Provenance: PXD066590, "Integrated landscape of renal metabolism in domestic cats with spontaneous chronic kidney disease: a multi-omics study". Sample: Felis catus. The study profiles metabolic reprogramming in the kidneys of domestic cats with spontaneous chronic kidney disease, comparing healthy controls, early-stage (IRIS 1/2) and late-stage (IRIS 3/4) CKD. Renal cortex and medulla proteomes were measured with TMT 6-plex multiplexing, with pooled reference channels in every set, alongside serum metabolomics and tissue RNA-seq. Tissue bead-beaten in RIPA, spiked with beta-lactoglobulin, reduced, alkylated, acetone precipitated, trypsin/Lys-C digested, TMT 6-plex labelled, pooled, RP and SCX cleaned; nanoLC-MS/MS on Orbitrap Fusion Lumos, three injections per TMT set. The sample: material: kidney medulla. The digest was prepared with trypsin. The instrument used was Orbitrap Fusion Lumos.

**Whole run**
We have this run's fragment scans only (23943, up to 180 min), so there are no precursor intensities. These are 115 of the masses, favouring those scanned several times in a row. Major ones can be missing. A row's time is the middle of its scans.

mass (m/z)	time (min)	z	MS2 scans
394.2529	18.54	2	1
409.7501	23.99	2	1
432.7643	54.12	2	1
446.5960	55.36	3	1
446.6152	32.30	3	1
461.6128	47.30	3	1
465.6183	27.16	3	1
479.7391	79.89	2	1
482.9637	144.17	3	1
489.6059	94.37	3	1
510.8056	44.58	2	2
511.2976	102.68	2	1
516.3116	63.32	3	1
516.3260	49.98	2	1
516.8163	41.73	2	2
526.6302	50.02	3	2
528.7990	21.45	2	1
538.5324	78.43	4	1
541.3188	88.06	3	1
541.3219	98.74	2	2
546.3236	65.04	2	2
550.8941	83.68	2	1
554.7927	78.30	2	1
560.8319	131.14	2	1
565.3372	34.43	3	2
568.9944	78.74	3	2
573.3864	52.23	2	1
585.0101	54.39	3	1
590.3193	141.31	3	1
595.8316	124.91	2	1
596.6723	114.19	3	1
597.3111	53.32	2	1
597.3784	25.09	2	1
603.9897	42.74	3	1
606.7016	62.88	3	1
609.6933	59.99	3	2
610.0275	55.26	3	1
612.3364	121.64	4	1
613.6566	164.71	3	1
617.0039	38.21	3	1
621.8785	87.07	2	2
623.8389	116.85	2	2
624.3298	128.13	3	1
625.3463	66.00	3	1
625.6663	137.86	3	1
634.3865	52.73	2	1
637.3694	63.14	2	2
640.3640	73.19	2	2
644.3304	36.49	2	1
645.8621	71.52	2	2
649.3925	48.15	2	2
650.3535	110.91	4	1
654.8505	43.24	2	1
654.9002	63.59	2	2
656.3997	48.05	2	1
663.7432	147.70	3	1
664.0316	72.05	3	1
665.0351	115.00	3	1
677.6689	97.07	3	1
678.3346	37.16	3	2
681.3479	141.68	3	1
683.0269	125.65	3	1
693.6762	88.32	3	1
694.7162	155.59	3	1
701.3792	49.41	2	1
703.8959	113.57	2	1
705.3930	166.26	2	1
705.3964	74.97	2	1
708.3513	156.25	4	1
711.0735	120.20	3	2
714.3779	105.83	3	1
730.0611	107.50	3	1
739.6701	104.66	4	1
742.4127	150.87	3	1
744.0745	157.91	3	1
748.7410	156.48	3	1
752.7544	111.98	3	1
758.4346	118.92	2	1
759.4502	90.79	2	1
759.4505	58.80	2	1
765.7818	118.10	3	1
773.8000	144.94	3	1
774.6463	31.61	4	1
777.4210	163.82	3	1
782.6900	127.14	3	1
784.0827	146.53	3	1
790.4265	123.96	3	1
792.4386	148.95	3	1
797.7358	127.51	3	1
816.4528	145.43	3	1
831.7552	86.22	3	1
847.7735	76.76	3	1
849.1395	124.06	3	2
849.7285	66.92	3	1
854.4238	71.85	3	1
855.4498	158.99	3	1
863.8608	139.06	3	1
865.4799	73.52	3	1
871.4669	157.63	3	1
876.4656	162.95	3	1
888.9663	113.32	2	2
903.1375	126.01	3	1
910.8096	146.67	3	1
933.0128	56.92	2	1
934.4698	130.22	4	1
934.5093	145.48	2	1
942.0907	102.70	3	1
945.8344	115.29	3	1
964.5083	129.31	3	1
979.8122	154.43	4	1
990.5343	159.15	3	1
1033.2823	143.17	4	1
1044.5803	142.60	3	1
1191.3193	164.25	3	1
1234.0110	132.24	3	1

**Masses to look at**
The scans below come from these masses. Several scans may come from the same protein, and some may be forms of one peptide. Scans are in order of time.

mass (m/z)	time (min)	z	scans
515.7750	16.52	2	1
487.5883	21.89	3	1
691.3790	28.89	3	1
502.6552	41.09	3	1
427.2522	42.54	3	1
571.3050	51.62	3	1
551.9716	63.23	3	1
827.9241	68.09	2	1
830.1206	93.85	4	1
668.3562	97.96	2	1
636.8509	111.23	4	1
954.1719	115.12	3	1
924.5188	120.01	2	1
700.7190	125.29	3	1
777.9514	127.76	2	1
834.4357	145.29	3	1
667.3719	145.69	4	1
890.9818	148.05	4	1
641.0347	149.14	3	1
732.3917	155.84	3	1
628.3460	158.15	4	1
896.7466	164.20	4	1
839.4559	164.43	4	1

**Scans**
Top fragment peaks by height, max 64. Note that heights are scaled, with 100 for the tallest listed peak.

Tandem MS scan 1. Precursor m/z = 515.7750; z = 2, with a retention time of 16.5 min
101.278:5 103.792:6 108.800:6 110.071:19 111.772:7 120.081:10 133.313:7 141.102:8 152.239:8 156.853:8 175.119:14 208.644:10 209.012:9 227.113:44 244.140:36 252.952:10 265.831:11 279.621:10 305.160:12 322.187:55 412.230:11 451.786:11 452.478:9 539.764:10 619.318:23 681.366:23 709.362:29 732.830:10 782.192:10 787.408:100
Fragment matches: 787.408 y7; 322.187 y2; 227.113 b2-NH3; 244.140 b2; 709.362 b7; 681.366 a7; 619.318 y5; 175.119 y1; 305.160 y2-NH3; 412.230 b4; 120.081 immonium F
Call: SRPAPAEFR
Match confidence: 0.98

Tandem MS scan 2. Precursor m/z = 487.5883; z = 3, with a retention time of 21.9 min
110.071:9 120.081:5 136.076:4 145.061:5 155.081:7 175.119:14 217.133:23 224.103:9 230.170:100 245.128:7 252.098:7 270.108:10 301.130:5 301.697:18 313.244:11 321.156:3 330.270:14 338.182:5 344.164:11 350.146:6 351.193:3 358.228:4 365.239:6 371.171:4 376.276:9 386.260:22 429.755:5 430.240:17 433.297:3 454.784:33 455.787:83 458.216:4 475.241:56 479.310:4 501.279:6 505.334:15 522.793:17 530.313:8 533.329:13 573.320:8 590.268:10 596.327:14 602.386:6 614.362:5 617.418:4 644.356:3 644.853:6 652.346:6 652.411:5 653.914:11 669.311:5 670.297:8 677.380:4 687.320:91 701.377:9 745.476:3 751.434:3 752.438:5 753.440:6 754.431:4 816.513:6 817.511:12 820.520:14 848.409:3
Fragment matches: 230.170 cleaved tag; 687.320 y5; 475.241 y3; 522.793 y6++; 430.240 y8+++; 596.327 y7++; 175.119 y1; 344.164 y5++; 590.268 y4; 270.108 b3; 110.071 immonium H; 670.297 y5-NH3; 252.098 b3-H2O; 644.853 y8++; 602.386 int. PFK[TMT6plex]; 350.146 int. PDH; 145.061 a2; 120.081 immonium F; 338.182 y2; 669.311 y5-H2O; 136.076 immonium Y; 458.216 y3-NH3; 321.156 y2-NH3
Call: DGPFK[TMT6plex]PDHYR
Match confidence: 0.99

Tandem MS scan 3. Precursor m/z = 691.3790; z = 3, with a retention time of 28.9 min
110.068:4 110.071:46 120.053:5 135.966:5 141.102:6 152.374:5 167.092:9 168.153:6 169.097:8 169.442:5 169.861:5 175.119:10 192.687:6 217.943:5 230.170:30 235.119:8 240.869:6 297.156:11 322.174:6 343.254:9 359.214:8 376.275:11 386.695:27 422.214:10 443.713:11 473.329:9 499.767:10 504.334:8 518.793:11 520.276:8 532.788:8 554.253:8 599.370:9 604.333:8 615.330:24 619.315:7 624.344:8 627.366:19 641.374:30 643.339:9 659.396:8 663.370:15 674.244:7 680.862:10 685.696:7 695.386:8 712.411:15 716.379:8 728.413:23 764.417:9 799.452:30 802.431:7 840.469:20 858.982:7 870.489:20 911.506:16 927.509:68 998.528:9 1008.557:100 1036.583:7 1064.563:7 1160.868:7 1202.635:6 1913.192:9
Fragment matches: 1008.557 y10; 927.509 b8; 110.071 immonium H; 230.170 cleaved tag; 641.374 y6; 799.452 b6; 615.330 b4; 728.413 b5; 870.489 b7; 840.469 y8; 911.506 y9; 712.411 y7; 297.156 int. PAQ; 175.119 y1; 680.862 b12++; 716.379 b13++; 532.788 b9++; 235.119 int. HP; 169.097 int. PA; 695.386 y7-NH3; 359.214 b1; 624.344 y6-NH3; 1064.563 b9; 685.696 precursor-NH3+++; 1202.635 y12; 141.102 int. PA-CO
Call: [TMT6plex]-EANALAAGHPAQAPAINAR
Match confidence: 0.99

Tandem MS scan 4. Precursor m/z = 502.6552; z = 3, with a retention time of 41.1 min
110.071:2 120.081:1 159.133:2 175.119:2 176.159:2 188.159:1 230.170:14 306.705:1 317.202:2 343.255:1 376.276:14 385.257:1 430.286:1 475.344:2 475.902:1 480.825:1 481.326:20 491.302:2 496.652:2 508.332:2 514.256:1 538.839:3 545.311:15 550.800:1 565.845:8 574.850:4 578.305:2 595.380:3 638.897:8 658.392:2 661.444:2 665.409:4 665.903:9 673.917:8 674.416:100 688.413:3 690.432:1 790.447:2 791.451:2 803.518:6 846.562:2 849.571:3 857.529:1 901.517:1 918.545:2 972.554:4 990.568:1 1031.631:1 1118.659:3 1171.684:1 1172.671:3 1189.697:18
Fragment matches: 481.326 y4++; 545.311 b3; 230.170 cleaved tag; 376.276 y1; 565.845 b6++; 538.839 y5++; 595.380 y6++; 508.332 b5++; 491.302 y2; 496.652 precursor-H2O+++; 317.202 b1; 658.392 b4; 430.286 b2
Call: [TMT6plex]-SIDLK[TMT6plex]DK[TMT6plex]
Match confidence: 0.99

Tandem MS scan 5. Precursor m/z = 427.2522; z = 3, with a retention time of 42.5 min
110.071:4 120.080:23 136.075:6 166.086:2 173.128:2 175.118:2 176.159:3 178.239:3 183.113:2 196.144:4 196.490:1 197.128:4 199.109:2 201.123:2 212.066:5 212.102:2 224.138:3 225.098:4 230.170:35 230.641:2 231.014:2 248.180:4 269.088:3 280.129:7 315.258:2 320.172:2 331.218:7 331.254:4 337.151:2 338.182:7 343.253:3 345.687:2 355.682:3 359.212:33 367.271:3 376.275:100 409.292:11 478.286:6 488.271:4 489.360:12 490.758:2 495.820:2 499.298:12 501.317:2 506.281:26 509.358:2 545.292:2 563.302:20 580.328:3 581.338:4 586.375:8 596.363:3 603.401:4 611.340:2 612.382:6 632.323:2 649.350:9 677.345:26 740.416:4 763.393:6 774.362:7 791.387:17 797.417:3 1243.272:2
Fragment matches: 376.275 y1; 230.170 cleaved tag; 359.212 b1; 677.345 b4; 506.281 b2; 120.080 immonium F; 563.302 b3; 791.387 b5; 489.360 y2; 649.350 a4; 586.375 y3-NH3; 331.218 a1; 774.362 b5-NH3; 478.286 a2; 763.393 a5; 603.401 y3; 488.271 b2-H2O; 545.292 b3-H2O
Call: [TMT6plex]-EFGNNLK[TMT6plex]
Match confidence: 0.99

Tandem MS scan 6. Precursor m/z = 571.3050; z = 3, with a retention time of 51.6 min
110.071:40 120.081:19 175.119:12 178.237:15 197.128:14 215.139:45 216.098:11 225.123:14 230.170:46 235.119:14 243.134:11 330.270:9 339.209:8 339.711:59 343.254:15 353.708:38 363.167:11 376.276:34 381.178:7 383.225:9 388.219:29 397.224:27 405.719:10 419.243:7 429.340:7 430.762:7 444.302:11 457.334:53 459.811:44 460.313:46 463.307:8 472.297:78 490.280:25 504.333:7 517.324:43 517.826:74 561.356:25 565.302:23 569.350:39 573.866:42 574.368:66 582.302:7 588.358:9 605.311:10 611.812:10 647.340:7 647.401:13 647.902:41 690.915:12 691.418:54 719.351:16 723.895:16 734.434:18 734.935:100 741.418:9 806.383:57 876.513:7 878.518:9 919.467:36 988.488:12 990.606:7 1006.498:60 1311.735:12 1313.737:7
Fragment matches: 472.297 b2; 1006.498 y9; 806.383 y7; 230.170 cleaved tag; 110.071 immonium H; 569.350 b3; 353.708 b4++; 919.467 y8; 388.219 b5-H2O++; 397.224 b5++; 490.280 y4; 565.302 precursor-H2O+++; 719.351 y6; 343.254 b1; 175.119 y1; 988.488 y9-H2O; 444.302 a2; 611.812 b9++; 605.311 y5; 419.243 y3; 647.340 b10++
Call: [TMT6plex]-LEPHSLSNDALMR
Match confidence: 0.99

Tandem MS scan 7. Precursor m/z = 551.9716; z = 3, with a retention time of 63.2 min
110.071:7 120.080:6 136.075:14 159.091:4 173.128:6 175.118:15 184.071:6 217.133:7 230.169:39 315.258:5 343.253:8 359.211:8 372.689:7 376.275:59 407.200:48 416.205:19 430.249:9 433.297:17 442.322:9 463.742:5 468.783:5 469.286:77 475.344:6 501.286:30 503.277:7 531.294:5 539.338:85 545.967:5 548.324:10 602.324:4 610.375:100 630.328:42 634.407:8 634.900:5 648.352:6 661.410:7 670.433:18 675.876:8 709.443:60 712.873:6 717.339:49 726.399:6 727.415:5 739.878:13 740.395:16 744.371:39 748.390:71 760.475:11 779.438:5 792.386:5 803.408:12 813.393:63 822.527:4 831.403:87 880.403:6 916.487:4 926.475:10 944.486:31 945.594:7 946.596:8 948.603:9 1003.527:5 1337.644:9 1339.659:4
Fragment matches: 469.286 y5++; 717.339 b4; 230.169 cleaved tag; 740.395 b8++; 175.118 y1; 136.075 immonium Y; 675.876 b7++; 359.211 b1; 661.410 y3; 648.352 y8++; 880.403 b5; 545.967 precursor-H2O+++; 159.091 immonium W
Call: [TMT6plex]-EGWDYLK[TMT6plex]ER
Match confidence: 0.99
Probably mixed in: [TMT6plex]-EAAENSLVAYK[TMT6plex], 3+, precursor 551.65. Ions: 376.275 y1; 430.249 b2; 501.286 b3; 539.338 y2; 610.375 y3; 630.328 b4; 709.443 y4; 744.371 b5; 822.527 y5; 831.403 b6; 944.486 b7

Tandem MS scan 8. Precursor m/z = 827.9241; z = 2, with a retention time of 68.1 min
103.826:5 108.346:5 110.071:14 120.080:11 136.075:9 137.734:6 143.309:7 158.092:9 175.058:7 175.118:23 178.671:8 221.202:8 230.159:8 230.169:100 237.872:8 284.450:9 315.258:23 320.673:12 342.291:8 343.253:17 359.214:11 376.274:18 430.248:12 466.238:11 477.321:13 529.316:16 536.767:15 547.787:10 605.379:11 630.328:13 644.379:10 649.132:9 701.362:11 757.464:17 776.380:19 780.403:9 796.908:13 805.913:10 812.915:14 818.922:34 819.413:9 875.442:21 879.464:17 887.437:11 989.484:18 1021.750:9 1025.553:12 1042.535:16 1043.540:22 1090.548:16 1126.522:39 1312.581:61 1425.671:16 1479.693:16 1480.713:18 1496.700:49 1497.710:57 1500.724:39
Fragment matches: 230.169 cleaved tag; 1312.581 y12; 1126.522 y10; 818.922 precursor-H2O++; 315.258 a1; 175.118 y1; 875.442 b6; 776.380 b5; 989.484 b7; 1480.713 b12; 343.253 b1; 879.464 y8; 1090.548 b8; 529.316 b3; 120.080 immonium F; 466.238 y4; 819.413 precursor-NH3++; 780.403 y7; 158.092 y1-NH3
Call: [TMT6plex]-LGESC[Carbamidomethyl]VNTVGSFR
Match confidence: 0.99

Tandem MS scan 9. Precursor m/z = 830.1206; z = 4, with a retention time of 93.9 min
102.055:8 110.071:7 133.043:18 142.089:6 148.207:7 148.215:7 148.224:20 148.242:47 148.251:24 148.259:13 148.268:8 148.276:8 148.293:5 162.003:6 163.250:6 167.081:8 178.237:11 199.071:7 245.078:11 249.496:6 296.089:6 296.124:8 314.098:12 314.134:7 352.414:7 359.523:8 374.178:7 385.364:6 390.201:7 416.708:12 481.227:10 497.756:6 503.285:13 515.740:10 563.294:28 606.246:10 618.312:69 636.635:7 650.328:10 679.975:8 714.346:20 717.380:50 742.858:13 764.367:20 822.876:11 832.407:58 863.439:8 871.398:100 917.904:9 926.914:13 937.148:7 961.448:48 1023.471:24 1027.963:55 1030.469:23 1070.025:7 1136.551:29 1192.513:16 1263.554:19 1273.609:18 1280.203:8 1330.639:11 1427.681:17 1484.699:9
Fragment matches: 871.398 y16++; 618.312 b3; 832.407 b5; 1027.963 y19++; 717.380 b4; 961.448 b6; 1136.551 y10; 563.294 y5; 1023.471 y9; 764.367 y7; 714.346 y13++; 1263.554 b9; 133.043 immonium C(cam); 1273.609 y11; 1427.681 y13; 1192.513 b8; 926.914 y17-H2O++; 503.285 b2; 742.858 y14++; 245.078 int. DE; 822.876 y15++; 1330.639 y12; 650.328 y6; 606.246 int. PC[Carbamidomethyl]GPGH; 1484.699 y14; 102.055 immonium E; 863.439 y8; 296.124 int. PSE-H2O; 314.134 int. PSE; 390.201 b1; 110.071 immonium H; 374.178 y7-NH3++
Call: [TMT6plex]-C[Carbamidomethyl]IDVDEC[Carbamidomethyl]AAPSEPC[Carbamidomethyl]GPGHLC[Carbamidomethyl]VNSPGSFR
Match confidence: 0.99

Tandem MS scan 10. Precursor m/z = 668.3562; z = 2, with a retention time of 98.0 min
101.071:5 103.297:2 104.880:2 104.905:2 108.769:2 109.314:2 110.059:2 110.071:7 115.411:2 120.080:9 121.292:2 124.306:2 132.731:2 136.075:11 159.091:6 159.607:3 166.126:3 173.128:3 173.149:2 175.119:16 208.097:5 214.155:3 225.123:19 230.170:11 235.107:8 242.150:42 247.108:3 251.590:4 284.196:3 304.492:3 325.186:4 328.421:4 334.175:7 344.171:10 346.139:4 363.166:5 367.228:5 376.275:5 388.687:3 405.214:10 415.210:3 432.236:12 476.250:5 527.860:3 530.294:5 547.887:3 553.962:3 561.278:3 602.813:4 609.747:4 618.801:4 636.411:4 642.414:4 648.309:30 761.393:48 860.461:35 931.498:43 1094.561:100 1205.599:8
Fragment matches: 1094.561 y9; 761.393 y6; 931.498 y8; 242.150 b2; 860.461 y7; 648.309 y5; 225.123 b2-NH3; 175.119 y1; 432.236 y3; 136.075 immonium Y; 344.171 y2-NH3; 405.214 b3; 235.107 int. YA; 1205.599 y10-NH3; 334.175 int. YAV; 159.091 immonium W; 363.166 int. QYA; 476.250 b4; 101.071 immonium Q; 602.813 y10-H2O++; 561.278 y4; 214.155 a2; 284.196 int. AVI; 415.210 y3-NH3
Call: LQYAVISEAWR
Match confidence: 0.99

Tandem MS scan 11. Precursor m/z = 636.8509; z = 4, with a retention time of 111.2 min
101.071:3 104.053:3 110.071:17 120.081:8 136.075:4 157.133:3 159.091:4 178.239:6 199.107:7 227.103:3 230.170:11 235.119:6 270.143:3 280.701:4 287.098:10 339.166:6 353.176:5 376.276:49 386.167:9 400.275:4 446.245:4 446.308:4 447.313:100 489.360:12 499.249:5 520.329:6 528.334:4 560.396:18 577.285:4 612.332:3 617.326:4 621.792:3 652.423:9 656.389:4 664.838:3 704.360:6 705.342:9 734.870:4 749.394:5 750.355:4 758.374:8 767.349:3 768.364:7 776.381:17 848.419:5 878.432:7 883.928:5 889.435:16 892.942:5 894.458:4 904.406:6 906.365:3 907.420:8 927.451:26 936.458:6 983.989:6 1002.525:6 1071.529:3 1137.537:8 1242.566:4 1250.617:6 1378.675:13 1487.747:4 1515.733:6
Fragment matches: 447.313 y2; 376.276 y1; 927.451 b17-H2O++; 560.396 y3; 110.071 immonium H; 1378.675 b12; 230.170 cleaved tag; 287.098 b3; 386.167 b4; 1137.537 b10; 758.374 b13++; 878.432 b8; 199.107 int. PT; 983.989 b18-H2O++; 936.458 b17++; 1515.733 b13; 235.119 int. HP; 1250.617 b11; 883.928 b16-H2O++; 892.942 b16++; 499.249 b5; 749.394 b7; 848.419 b15-H2O++; 280.701 y3++; 1487.747 a13; 104.053 immonium M; 612.332 b6; 270.143 int. PTA; 101.071 immonium Q
Call: DGNVLLHEMQIQHPTASLIAK[TMT6plex]
Match confidence: 0.99

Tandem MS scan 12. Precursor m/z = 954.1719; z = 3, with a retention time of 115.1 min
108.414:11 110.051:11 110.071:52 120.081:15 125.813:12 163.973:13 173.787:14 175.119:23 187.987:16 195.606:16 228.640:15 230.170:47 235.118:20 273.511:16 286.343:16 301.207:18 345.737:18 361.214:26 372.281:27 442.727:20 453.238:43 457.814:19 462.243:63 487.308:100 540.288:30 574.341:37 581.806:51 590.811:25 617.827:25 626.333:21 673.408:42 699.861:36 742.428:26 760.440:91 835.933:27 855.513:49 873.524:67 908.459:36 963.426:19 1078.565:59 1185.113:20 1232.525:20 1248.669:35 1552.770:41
Fragment matches: 487.308 b3; 760.440 b6; 873.524 b7; 1078.565 y11; 110.071 immonium H; 855.513 b7-H2O; 230.170 cleaved tag; 673.408 b5; 574.341 b4; 908.459 y9; 1248.669 y13; 372.281 a2; 742.428 b6-H2O; 175.119 y1; 1185.113 b23++; 301.207 b1; 120.081 immonium F
Call: [TMT6plex]-AVSSVSLPTTHSSEGLGLGSTGNFIGR
Match confidence: 0.90

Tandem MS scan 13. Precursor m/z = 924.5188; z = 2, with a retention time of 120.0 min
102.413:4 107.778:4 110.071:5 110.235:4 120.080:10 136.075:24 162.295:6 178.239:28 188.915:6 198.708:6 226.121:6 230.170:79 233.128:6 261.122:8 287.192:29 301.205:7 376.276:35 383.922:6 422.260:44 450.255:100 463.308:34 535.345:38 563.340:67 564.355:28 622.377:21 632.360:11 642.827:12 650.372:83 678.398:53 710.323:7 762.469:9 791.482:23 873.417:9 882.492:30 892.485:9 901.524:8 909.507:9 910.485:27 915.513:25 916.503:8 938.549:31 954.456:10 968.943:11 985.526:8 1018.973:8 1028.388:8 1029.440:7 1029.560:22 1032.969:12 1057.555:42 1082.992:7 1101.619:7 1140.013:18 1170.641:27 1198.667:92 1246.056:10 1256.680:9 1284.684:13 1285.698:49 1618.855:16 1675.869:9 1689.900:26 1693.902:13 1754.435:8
Fragment matches: 450.255 b2; 1198.667 y8; 650.372 b4; 230.170 cleaved tag; 563.340 b3; 678.398 y4; 1285.698 y9; 422.260 a2; 1057.555 b7; 535.345 a3; 376.276 y1; 463.308 y2; 938.549 y6; 882.492 a6; 287.192 b1; 564.355 y3; 910.485 b6; 1170.641 b8; 915.513 precursor-H2O++; 136.075 immonium Y; 791.482 y5; 1029.560 a7; 622.377 a4; 1284.684 b9; 632.360 b4-H2O; 120.080 immonium F; 1256.680 a9; 892.485 b6-H2O; 261.122 int. PY; 1101.619 y7; 233.128 int. PY-CO
Call: [TMT6plex]-GYISPYFINTSK[TMT6plex]
Match confidence: 0.99

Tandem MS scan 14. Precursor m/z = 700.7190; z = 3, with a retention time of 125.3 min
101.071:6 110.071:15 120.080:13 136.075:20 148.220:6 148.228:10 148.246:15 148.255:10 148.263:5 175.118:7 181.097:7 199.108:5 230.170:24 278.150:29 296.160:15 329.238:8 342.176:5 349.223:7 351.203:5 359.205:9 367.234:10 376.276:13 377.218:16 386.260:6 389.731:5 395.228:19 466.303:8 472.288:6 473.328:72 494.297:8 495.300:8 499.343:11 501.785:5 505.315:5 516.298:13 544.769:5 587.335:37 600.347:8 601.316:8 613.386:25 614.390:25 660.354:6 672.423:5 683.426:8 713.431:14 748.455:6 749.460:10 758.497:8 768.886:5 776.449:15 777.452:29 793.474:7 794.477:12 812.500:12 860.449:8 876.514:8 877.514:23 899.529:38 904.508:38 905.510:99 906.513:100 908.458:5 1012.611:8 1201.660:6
Fragment matches: 899.529 y8; 587.335 b5; 230.170 cleaved tag; 713.431 y6; 516.298 b4; 812.500 y7; 359.205 y3; 860.449 b7; 1012.611 y9; 600.347 y5; 175.118 y1; 472.288 y4; 101.071 immonium Q; 342.176 y3-NH3
Call: [TMT6plex]-GSAAALC[Carbamidomethyl]NNLSVLQLPSR
Match confidence: 0.99

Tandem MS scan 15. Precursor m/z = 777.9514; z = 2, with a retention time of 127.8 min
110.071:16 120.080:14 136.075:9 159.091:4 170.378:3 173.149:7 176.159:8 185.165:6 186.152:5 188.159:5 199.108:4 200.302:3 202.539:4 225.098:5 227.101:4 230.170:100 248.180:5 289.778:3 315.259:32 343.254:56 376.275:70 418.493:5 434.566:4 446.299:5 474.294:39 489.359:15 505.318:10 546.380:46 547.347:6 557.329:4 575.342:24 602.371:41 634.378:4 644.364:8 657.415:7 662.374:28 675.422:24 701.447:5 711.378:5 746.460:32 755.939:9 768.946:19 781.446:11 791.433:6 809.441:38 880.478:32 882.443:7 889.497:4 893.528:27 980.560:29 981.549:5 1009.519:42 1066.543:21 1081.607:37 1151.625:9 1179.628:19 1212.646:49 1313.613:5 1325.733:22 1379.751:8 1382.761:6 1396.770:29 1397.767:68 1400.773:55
Fragment matches: 230.170 cleaved tag; 376.275 y1; 343.254 b1; 1212.646 y9; 546.380 y3; 1009.519 b7; 474.294 b2; 809.441 b5; 1081.607 y8; 746.460 y5; 315.259 a1; 880.478 b6; 980.560 y7; 662.374 b4; 893.528 y6; 575.342 b3; 675.422 y4; 1066.543 b8; 1179.628 b9; 768.946 precursor-H2O++; 489.359 y2; 120.080 immonium F; 781.446 a5; 1151.625 a9; 644.364 b4-H2O; 657.415 y4-H2O; 547.347 a3; 791.433 b5-H2O; 446.299 a2; 634.378 a4; 557.329 b3-H2O
Call: [TMT6plex]-LMTSFAEGLK[TMT6plex]
Match confidence: 0.99

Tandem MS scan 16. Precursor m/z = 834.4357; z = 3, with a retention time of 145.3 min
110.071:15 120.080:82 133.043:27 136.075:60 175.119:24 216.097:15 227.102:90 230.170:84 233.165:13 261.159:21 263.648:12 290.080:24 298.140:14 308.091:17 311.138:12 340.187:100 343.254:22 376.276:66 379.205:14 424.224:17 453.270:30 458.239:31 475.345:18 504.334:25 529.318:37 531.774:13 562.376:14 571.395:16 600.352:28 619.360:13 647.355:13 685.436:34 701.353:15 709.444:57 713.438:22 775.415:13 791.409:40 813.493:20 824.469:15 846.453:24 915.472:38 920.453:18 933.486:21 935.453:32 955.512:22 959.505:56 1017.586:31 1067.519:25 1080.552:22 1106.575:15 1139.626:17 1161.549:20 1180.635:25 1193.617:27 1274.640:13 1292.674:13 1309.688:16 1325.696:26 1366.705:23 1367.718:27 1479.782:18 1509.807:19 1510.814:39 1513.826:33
Fragment matches: 230.170 cleaved tag; 120.080 immonium F; 376.276 y1; 791.409 y5; 915.472 b8-H2O; 504.334 y2; 1067.519 y7; 846.453 b7; 1080.552 b9; 933.486 b8; 920.453 y6; 619.360 y3; 647.355 b5; 775.415 b6
Call: [TMT6plex]-GTTGTQASFLQLFEGDDQK[TMT6plex]
Match confidence: 0.99

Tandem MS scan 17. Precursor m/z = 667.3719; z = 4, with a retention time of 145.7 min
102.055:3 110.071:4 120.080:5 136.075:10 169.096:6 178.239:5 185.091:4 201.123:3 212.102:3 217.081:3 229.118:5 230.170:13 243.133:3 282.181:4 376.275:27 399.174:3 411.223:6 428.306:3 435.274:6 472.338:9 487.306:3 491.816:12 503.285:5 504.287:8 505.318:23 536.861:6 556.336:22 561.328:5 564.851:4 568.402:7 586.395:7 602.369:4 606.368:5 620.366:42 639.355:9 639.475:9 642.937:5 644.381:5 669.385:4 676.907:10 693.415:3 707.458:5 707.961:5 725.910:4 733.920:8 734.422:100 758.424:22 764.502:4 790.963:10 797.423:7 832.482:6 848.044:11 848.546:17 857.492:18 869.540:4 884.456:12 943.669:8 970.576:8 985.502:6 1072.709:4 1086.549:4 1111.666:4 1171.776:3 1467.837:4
Fragment matches: 734.422 b10++; 620.366 b8++; 376.275 y1; 505.318 y2; 556.336 b7++; 230.170 cleaved tag; 884.456 y5; 491.816 b6++; 676.907 b9++; 136.075 immonium Y; 790.963 b11++; 797.423 y4; 832.482 b12-H2O++; 985.502 y6; 435.274 b5++; 229.118 int. LD; 1086.549 y7; 869.540 b5; 725.910 b10-NH3++; 1111.666 b7; 1467.837 b10; 201.123 int. LD-CO; 243.133 int. EI; 102.055 immonium E; 487.306 y2-H2O; 217.081 int. SE
Call: [TMT6plex]-RIQEIIEQLDITTSEYEK[TMT6plex]
Match confidence: 0.99

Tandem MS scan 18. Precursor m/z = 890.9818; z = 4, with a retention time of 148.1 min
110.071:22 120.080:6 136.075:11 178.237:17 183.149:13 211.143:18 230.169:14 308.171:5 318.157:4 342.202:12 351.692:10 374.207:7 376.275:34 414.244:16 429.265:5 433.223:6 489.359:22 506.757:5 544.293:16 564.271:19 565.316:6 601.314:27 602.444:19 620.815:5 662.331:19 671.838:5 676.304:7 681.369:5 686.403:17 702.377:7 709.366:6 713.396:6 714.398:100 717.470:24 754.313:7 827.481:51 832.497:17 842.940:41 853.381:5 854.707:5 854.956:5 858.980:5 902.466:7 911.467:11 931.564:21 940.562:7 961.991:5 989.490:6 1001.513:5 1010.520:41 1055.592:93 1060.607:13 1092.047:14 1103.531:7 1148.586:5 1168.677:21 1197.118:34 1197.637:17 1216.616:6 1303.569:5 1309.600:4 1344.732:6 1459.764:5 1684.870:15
Fragment matches: 714.398 b5; 1055.592 b8; 827.481 b6; 842.940 y12++; 1010.520 y15++; 376.275 y1; 1197.118 y18++; 601.314 b4; 717.470 y4; 489.359 y2; 110.071 immonium H; 1168.677 b9; 931.564 y6; 602.444 y3; 211.143 int. LP; 832.497 y5; 686.403 a5; 544.293 b3; 1684.870 y12; 1092.047 y16++; 230.169 cleaved tag; 1060.607 y7; 183.149 int. LP-CO; 342.202 int. ILD; 911.467 y13++; 136.075 immonium Y; 940.562 b7; 902.466 y13-H2O++; 374.207 int. PLY; 676.304 int. PTHPQD; 754.313 int. PQDFHE; 709.366 int. PLYPTH; 1344.732 y9; 120.080 immonium F; 1148.586 y17++; 1001.513 y15-H2O++; 961.991 y14++; 429.265 b2; 1459.764 y10
Call: [TMT6plex]-AQDGIILDLPLYPTHPQDFHEVDDLIK[TMT6plex]
Match confidence: 0.99

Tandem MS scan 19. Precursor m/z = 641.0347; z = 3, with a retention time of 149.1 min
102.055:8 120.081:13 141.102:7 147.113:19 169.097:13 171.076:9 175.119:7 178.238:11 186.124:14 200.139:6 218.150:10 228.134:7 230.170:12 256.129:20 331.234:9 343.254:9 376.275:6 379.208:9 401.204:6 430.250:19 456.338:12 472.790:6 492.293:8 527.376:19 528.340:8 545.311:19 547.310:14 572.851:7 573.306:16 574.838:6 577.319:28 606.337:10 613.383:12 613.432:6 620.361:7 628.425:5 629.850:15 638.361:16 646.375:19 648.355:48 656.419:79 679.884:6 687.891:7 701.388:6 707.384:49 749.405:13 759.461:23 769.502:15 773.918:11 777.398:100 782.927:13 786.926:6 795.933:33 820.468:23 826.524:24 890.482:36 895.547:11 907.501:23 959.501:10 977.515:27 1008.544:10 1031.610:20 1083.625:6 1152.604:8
Fragment matches: 656.419 b4; 707.384 y6; 826.524 b6; 907.501 y8; 820.468 y7; 527.376 b3; 769.502 b5; 120.081 immonium F; 230.170 cleaved tag; 456.338 b2; 895.547 b7-H2O; 606.337 y5; 1008.544 y9; 343.254 b1; 379.208 y3; 1152.604 y11; 492.293 y4; 102.055 immonium E; 175.119 y1; 1083.625 b9-H2O; 628.425 a4
Call: [TMT6plex]-LIAELGSTSITNLGFR
Match confidence: 0.99

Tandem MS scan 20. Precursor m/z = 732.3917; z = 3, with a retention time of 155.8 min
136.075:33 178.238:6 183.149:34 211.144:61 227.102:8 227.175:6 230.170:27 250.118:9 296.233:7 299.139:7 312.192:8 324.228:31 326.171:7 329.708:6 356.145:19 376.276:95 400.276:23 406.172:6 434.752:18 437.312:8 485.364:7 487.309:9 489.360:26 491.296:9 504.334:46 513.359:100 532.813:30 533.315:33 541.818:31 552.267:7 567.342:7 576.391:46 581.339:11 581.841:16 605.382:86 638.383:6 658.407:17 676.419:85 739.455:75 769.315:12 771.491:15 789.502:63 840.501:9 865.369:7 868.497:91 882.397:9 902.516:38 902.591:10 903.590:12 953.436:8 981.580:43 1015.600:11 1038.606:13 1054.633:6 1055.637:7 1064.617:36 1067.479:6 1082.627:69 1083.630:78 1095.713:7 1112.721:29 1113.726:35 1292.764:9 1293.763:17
Fragment matches: 376.276 y1; 739.455 y4; 576.391 y3; 902.516 y5; 136.075 immonium Y; 230.170 cleaved tag; 489.360 y2; 769.315 b6; 1015.600 y6; 882.397 b7; 250.118 a2; 953.436 b8; 865.369 b7-NH3; 406.172 b3; 1067.479 b9
Call: NYQEYALANIIYYSLK[TMT6plex]
Match confidence: 0.99

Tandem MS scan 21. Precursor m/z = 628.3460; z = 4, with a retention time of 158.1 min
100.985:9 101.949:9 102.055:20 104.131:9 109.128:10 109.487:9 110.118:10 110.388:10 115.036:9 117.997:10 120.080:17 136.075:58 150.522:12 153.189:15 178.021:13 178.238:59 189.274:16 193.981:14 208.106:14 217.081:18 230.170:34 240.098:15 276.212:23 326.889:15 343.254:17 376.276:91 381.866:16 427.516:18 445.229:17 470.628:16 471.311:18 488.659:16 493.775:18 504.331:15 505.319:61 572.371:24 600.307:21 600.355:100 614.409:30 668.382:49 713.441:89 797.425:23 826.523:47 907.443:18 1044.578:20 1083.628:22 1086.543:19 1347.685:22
Relative to scan 17, the neutral mass is about 156.10 Da lighter. Shared peaks include that scan's y1, y2, y4 and y7. Moved by the same mass: that scan's b5 to 713.441 (b4 here).
Fragment matches: 600.355 b3; 376.276 y1; 713.441 b4; 505.319 y2; 136.075 immonium Y; 668.382 y3; 826.523 b5; 230.170 cleaved tag; 797.425 y4; 1083.628 b7; 102.055 immonium E; 1086.543 y7; 471.311 b2; 217.081 int. SE; 343.254 b1
Call: [TMT6plex]-IQEIIEQLDITTSEYEK[TMT6plex]
Match confidence: 0.99

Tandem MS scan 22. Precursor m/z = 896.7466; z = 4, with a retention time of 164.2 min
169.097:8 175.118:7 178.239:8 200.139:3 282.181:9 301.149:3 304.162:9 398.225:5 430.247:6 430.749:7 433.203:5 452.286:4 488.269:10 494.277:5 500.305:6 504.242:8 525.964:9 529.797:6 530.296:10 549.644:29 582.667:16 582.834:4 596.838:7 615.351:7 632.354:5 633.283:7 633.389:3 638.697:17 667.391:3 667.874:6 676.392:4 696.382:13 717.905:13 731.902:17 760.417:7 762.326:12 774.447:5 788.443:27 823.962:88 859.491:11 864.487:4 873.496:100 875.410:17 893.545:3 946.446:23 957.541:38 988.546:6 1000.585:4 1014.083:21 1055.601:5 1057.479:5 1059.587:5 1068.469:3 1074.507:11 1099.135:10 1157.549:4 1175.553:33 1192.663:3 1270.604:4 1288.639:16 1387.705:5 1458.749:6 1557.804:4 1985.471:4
Fragment matches: 873.496 b15++; 823.962 b14++; 957.541 b17++; 1175.553 y10; 549.644 b14+++; 788.443 b13++; 946.446 y8; 1014.083 b18++; 731.902 b12++; 638.697 b17+++; 875.410 y7; 582.667 b15+++; 1288.639 y11; 696.382 b11++; 762.326 y6; 1074.507 y9; 1099.135 b20++; 488.269 b12+++; 282.181 int. PAL; 304.162 y2; 525.964 b13+++; 504.242 y4; 169.097 int. PA; 175.118 y1; 633.283 y5; 596.838 b8++; 1458.749 y13; 667.874 b10++; 1055.601 b7; 398.225 b8+++; 632.354 b9++; 1387.705 y12; 1057.479 y9-NH3; 433.203 y3; 1157.549 y10-H2O; 1557.804 y14; 676.392 b18+++; 452.286 int. PALVA; 864.487 b15-H2O++; 1192.663 b8; 301.149 int. TQA
Call: [TMT6plex]-RDELLAQHAAGALAVPALVAVLTQAIEEAEER
Match confidence: 0.99

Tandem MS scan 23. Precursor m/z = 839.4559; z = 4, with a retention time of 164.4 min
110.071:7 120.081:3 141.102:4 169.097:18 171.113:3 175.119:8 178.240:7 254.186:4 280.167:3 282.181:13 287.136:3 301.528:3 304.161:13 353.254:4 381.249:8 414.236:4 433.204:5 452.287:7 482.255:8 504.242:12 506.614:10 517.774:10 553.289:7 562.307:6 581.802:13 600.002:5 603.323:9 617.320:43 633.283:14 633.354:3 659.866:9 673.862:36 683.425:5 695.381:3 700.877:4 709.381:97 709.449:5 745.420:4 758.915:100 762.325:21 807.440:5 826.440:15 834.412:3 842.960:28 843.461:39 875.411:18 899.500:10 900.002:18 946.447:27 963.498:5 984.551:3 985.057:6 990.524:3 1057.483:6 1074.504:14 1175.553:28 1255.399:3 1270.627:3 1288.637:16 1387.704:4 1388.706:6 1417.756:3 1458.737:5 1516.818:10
Compared with scan 22, this peptide measures about 229.16 Da lighter. Recurring here: scan 22's y6, y7, y8, y9, y10, y11, y12 and y13. Shifted by that mass, divided by the ion's charge: scan 22's b7 to 826.440, b8 to 963.498, b8++ to 482.255, b9++ to 517.774, b10++ to 553.289.
Fragment matches: 758.915 b15++; 709.381 b14++; 617.320 b12++; 843.461 b17++ M+1; 673.862 b13++; 1175.553 y10; 842.960 b17++; 946.447 y8; 762.325 y6; 169.097 int. PA; 900.002 b18++ M+1; 875.411 y7; 1288.637 y11; 826.440 b7; 633.283 y5; 1074.504 y9; 282.181 int. PAL; 581.802 b11++; 304.161 y2; 504.242 y4; 517.774 b9++; 1516.818 b15; 899.500 b18++; 482.255 b8++; 381.249 int. LAVP; 175.119 y1; 110.071 immonium H; 452.287 int. PALVA; 553.289 b10++; 1057.483 y9-NH3; 1388.706 y12 M+1; 562.307 b17+++; 985.057 b20++ M+1; 1458.737 y13; 433.204 y3; 807.440 b16++; 600.002 b18+++; 963.498 b8; 1387.704 y12; 414.236 int. LTQA; 141.102 int. PA-CO; 984.551 b20++; 287.136 y2-NH3; 1270.627 y11-H2O; 1417.756 b14; 171.113 int. AV
Call: RDELLAQHAAGALAVPALVAVLTQAIEEAEER
Match confidence: 0.99

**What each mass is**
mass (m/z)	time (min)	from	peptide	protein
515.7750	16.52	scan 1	SRPAPAEFR	Sulfurtransferase (A0ABI7XSB2)
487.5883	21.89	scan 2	DGPFK[TMT6plex]PDHYR	AHCY
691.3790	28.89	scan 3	[TMT6plex]-EANALAAGHPAQAPAINAR	SPTBN2
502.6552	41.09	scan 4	[TMT6plex]-SIDLK[TMT6plex]DK[TMT6plex]	60 kDa heat shock protein, mitochondrial (A0ABI7YC12)
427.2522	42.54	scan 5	[TMT6plex]-EFGNNLK[TMT6plex]	APOC1
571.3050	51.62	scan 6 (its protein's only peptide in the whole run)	[TMT6plex]-LEPHSLSNDALMR	DIABLO (rests on one peptide)
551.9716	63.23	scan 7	[TMT6plex]-EGWDYLK[TMT6plex]ER	MICOS complex subunit MIC13 (A0ABI7ZTI4)
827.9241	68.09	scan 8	[TMT6plex]-LGESC[Carbamidomethyl]VNTVGSFR	FBLN1
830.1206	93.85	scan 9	[TMT6plex]-C[Carbamidomethyl]IDVDEC[Carbamidomethyl]AAPSEPC[Carbamidomethyl]GPGHLC[Carbamidomethyl]VNSPGSFR	FBLN1
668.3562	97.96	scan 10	LQYAVISEAWR	CRYL1
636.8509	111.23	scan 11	DGNVLLHEMQIQHPTASLIAK[TMT6plex]	CCT6A
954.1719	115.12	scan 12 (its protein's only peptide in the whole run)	[TMT6plex]-AVSSVSLPTTHSSEGLGLGSTGNFIGR	EIF2AK2 (rests on one peptide)
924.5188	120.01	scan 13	[TMT6plex]-GYISPYFINTSK[TMT6plex]	60 kDa heat shock protein, mitochondrial (A0ABI7YC12)
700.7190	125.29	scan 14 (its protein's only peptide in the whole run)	[TMT6plex]-GSAAALC[Carbamidomethyl]NNLSVLQLPSR	WDR54 (rests on one peptide)
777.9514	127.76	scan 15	[TMT6plex]-LMTSFAEGLK[TMT6plex]	APOC1
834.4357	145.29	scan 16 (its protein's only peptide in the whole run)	[TMT6plex]-GTTGTQASFLQLFEGDDQK[TMT6plex]	ADSL (rests on one peptide)
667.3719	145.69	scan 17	[TMT6plex]-RIQEIIEQLDITTSEYEK[TMT6plex]	60 kDa heat shock protein, mitochondrial (A0ABI7YC12)
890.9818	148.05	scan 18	[TMT6plex]-AQDGIILDLPLYPTHPQDFHEVDDLIK[TMT6plex]	PBLD
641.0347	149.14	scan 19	[TMT6plex]-LIAELGSTSITNLGFR	FAM3C
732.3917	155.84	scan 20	NYQEYALANIIYYSLK[TMT6plex]	ATP5F1C
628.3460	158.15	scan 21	[TMT6plex]-IQEIIEQLDITTSEYEK[TMT6plex]	60 kDa heat shock protein, mitochondrial (A0ABI7YC12)
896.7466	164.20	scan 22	[TMT6plex]-RDELLAQHAAGALAVPALVAVLTQAIEEAEER	EPPK1
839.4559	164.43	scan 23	RDELLAQHAAGALAVPALVAVLTQAIEEAEER	EPPK1

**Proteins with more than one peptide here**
- Scans 4, 13, 17 and 21: 4 peptides of 60 kDa heat shock protein, mitochondrial (A0ABI7YC12). These scans cover residues 83-89, 212-223 and 360-377 of its 563 residues.
- Scans 5 and 15: 2 peptides of Apolipoprotein C-I (APOC1, P0DM82). These scans cover residues 43-49 and 62-71 of its 78 residues.
- Scans 8 and 9: 2 peptides of Fibulin-1 (FBLN1, A0ABI7Y0U6). These scans cover residues 231-243 and 356-383 of its 705 residues.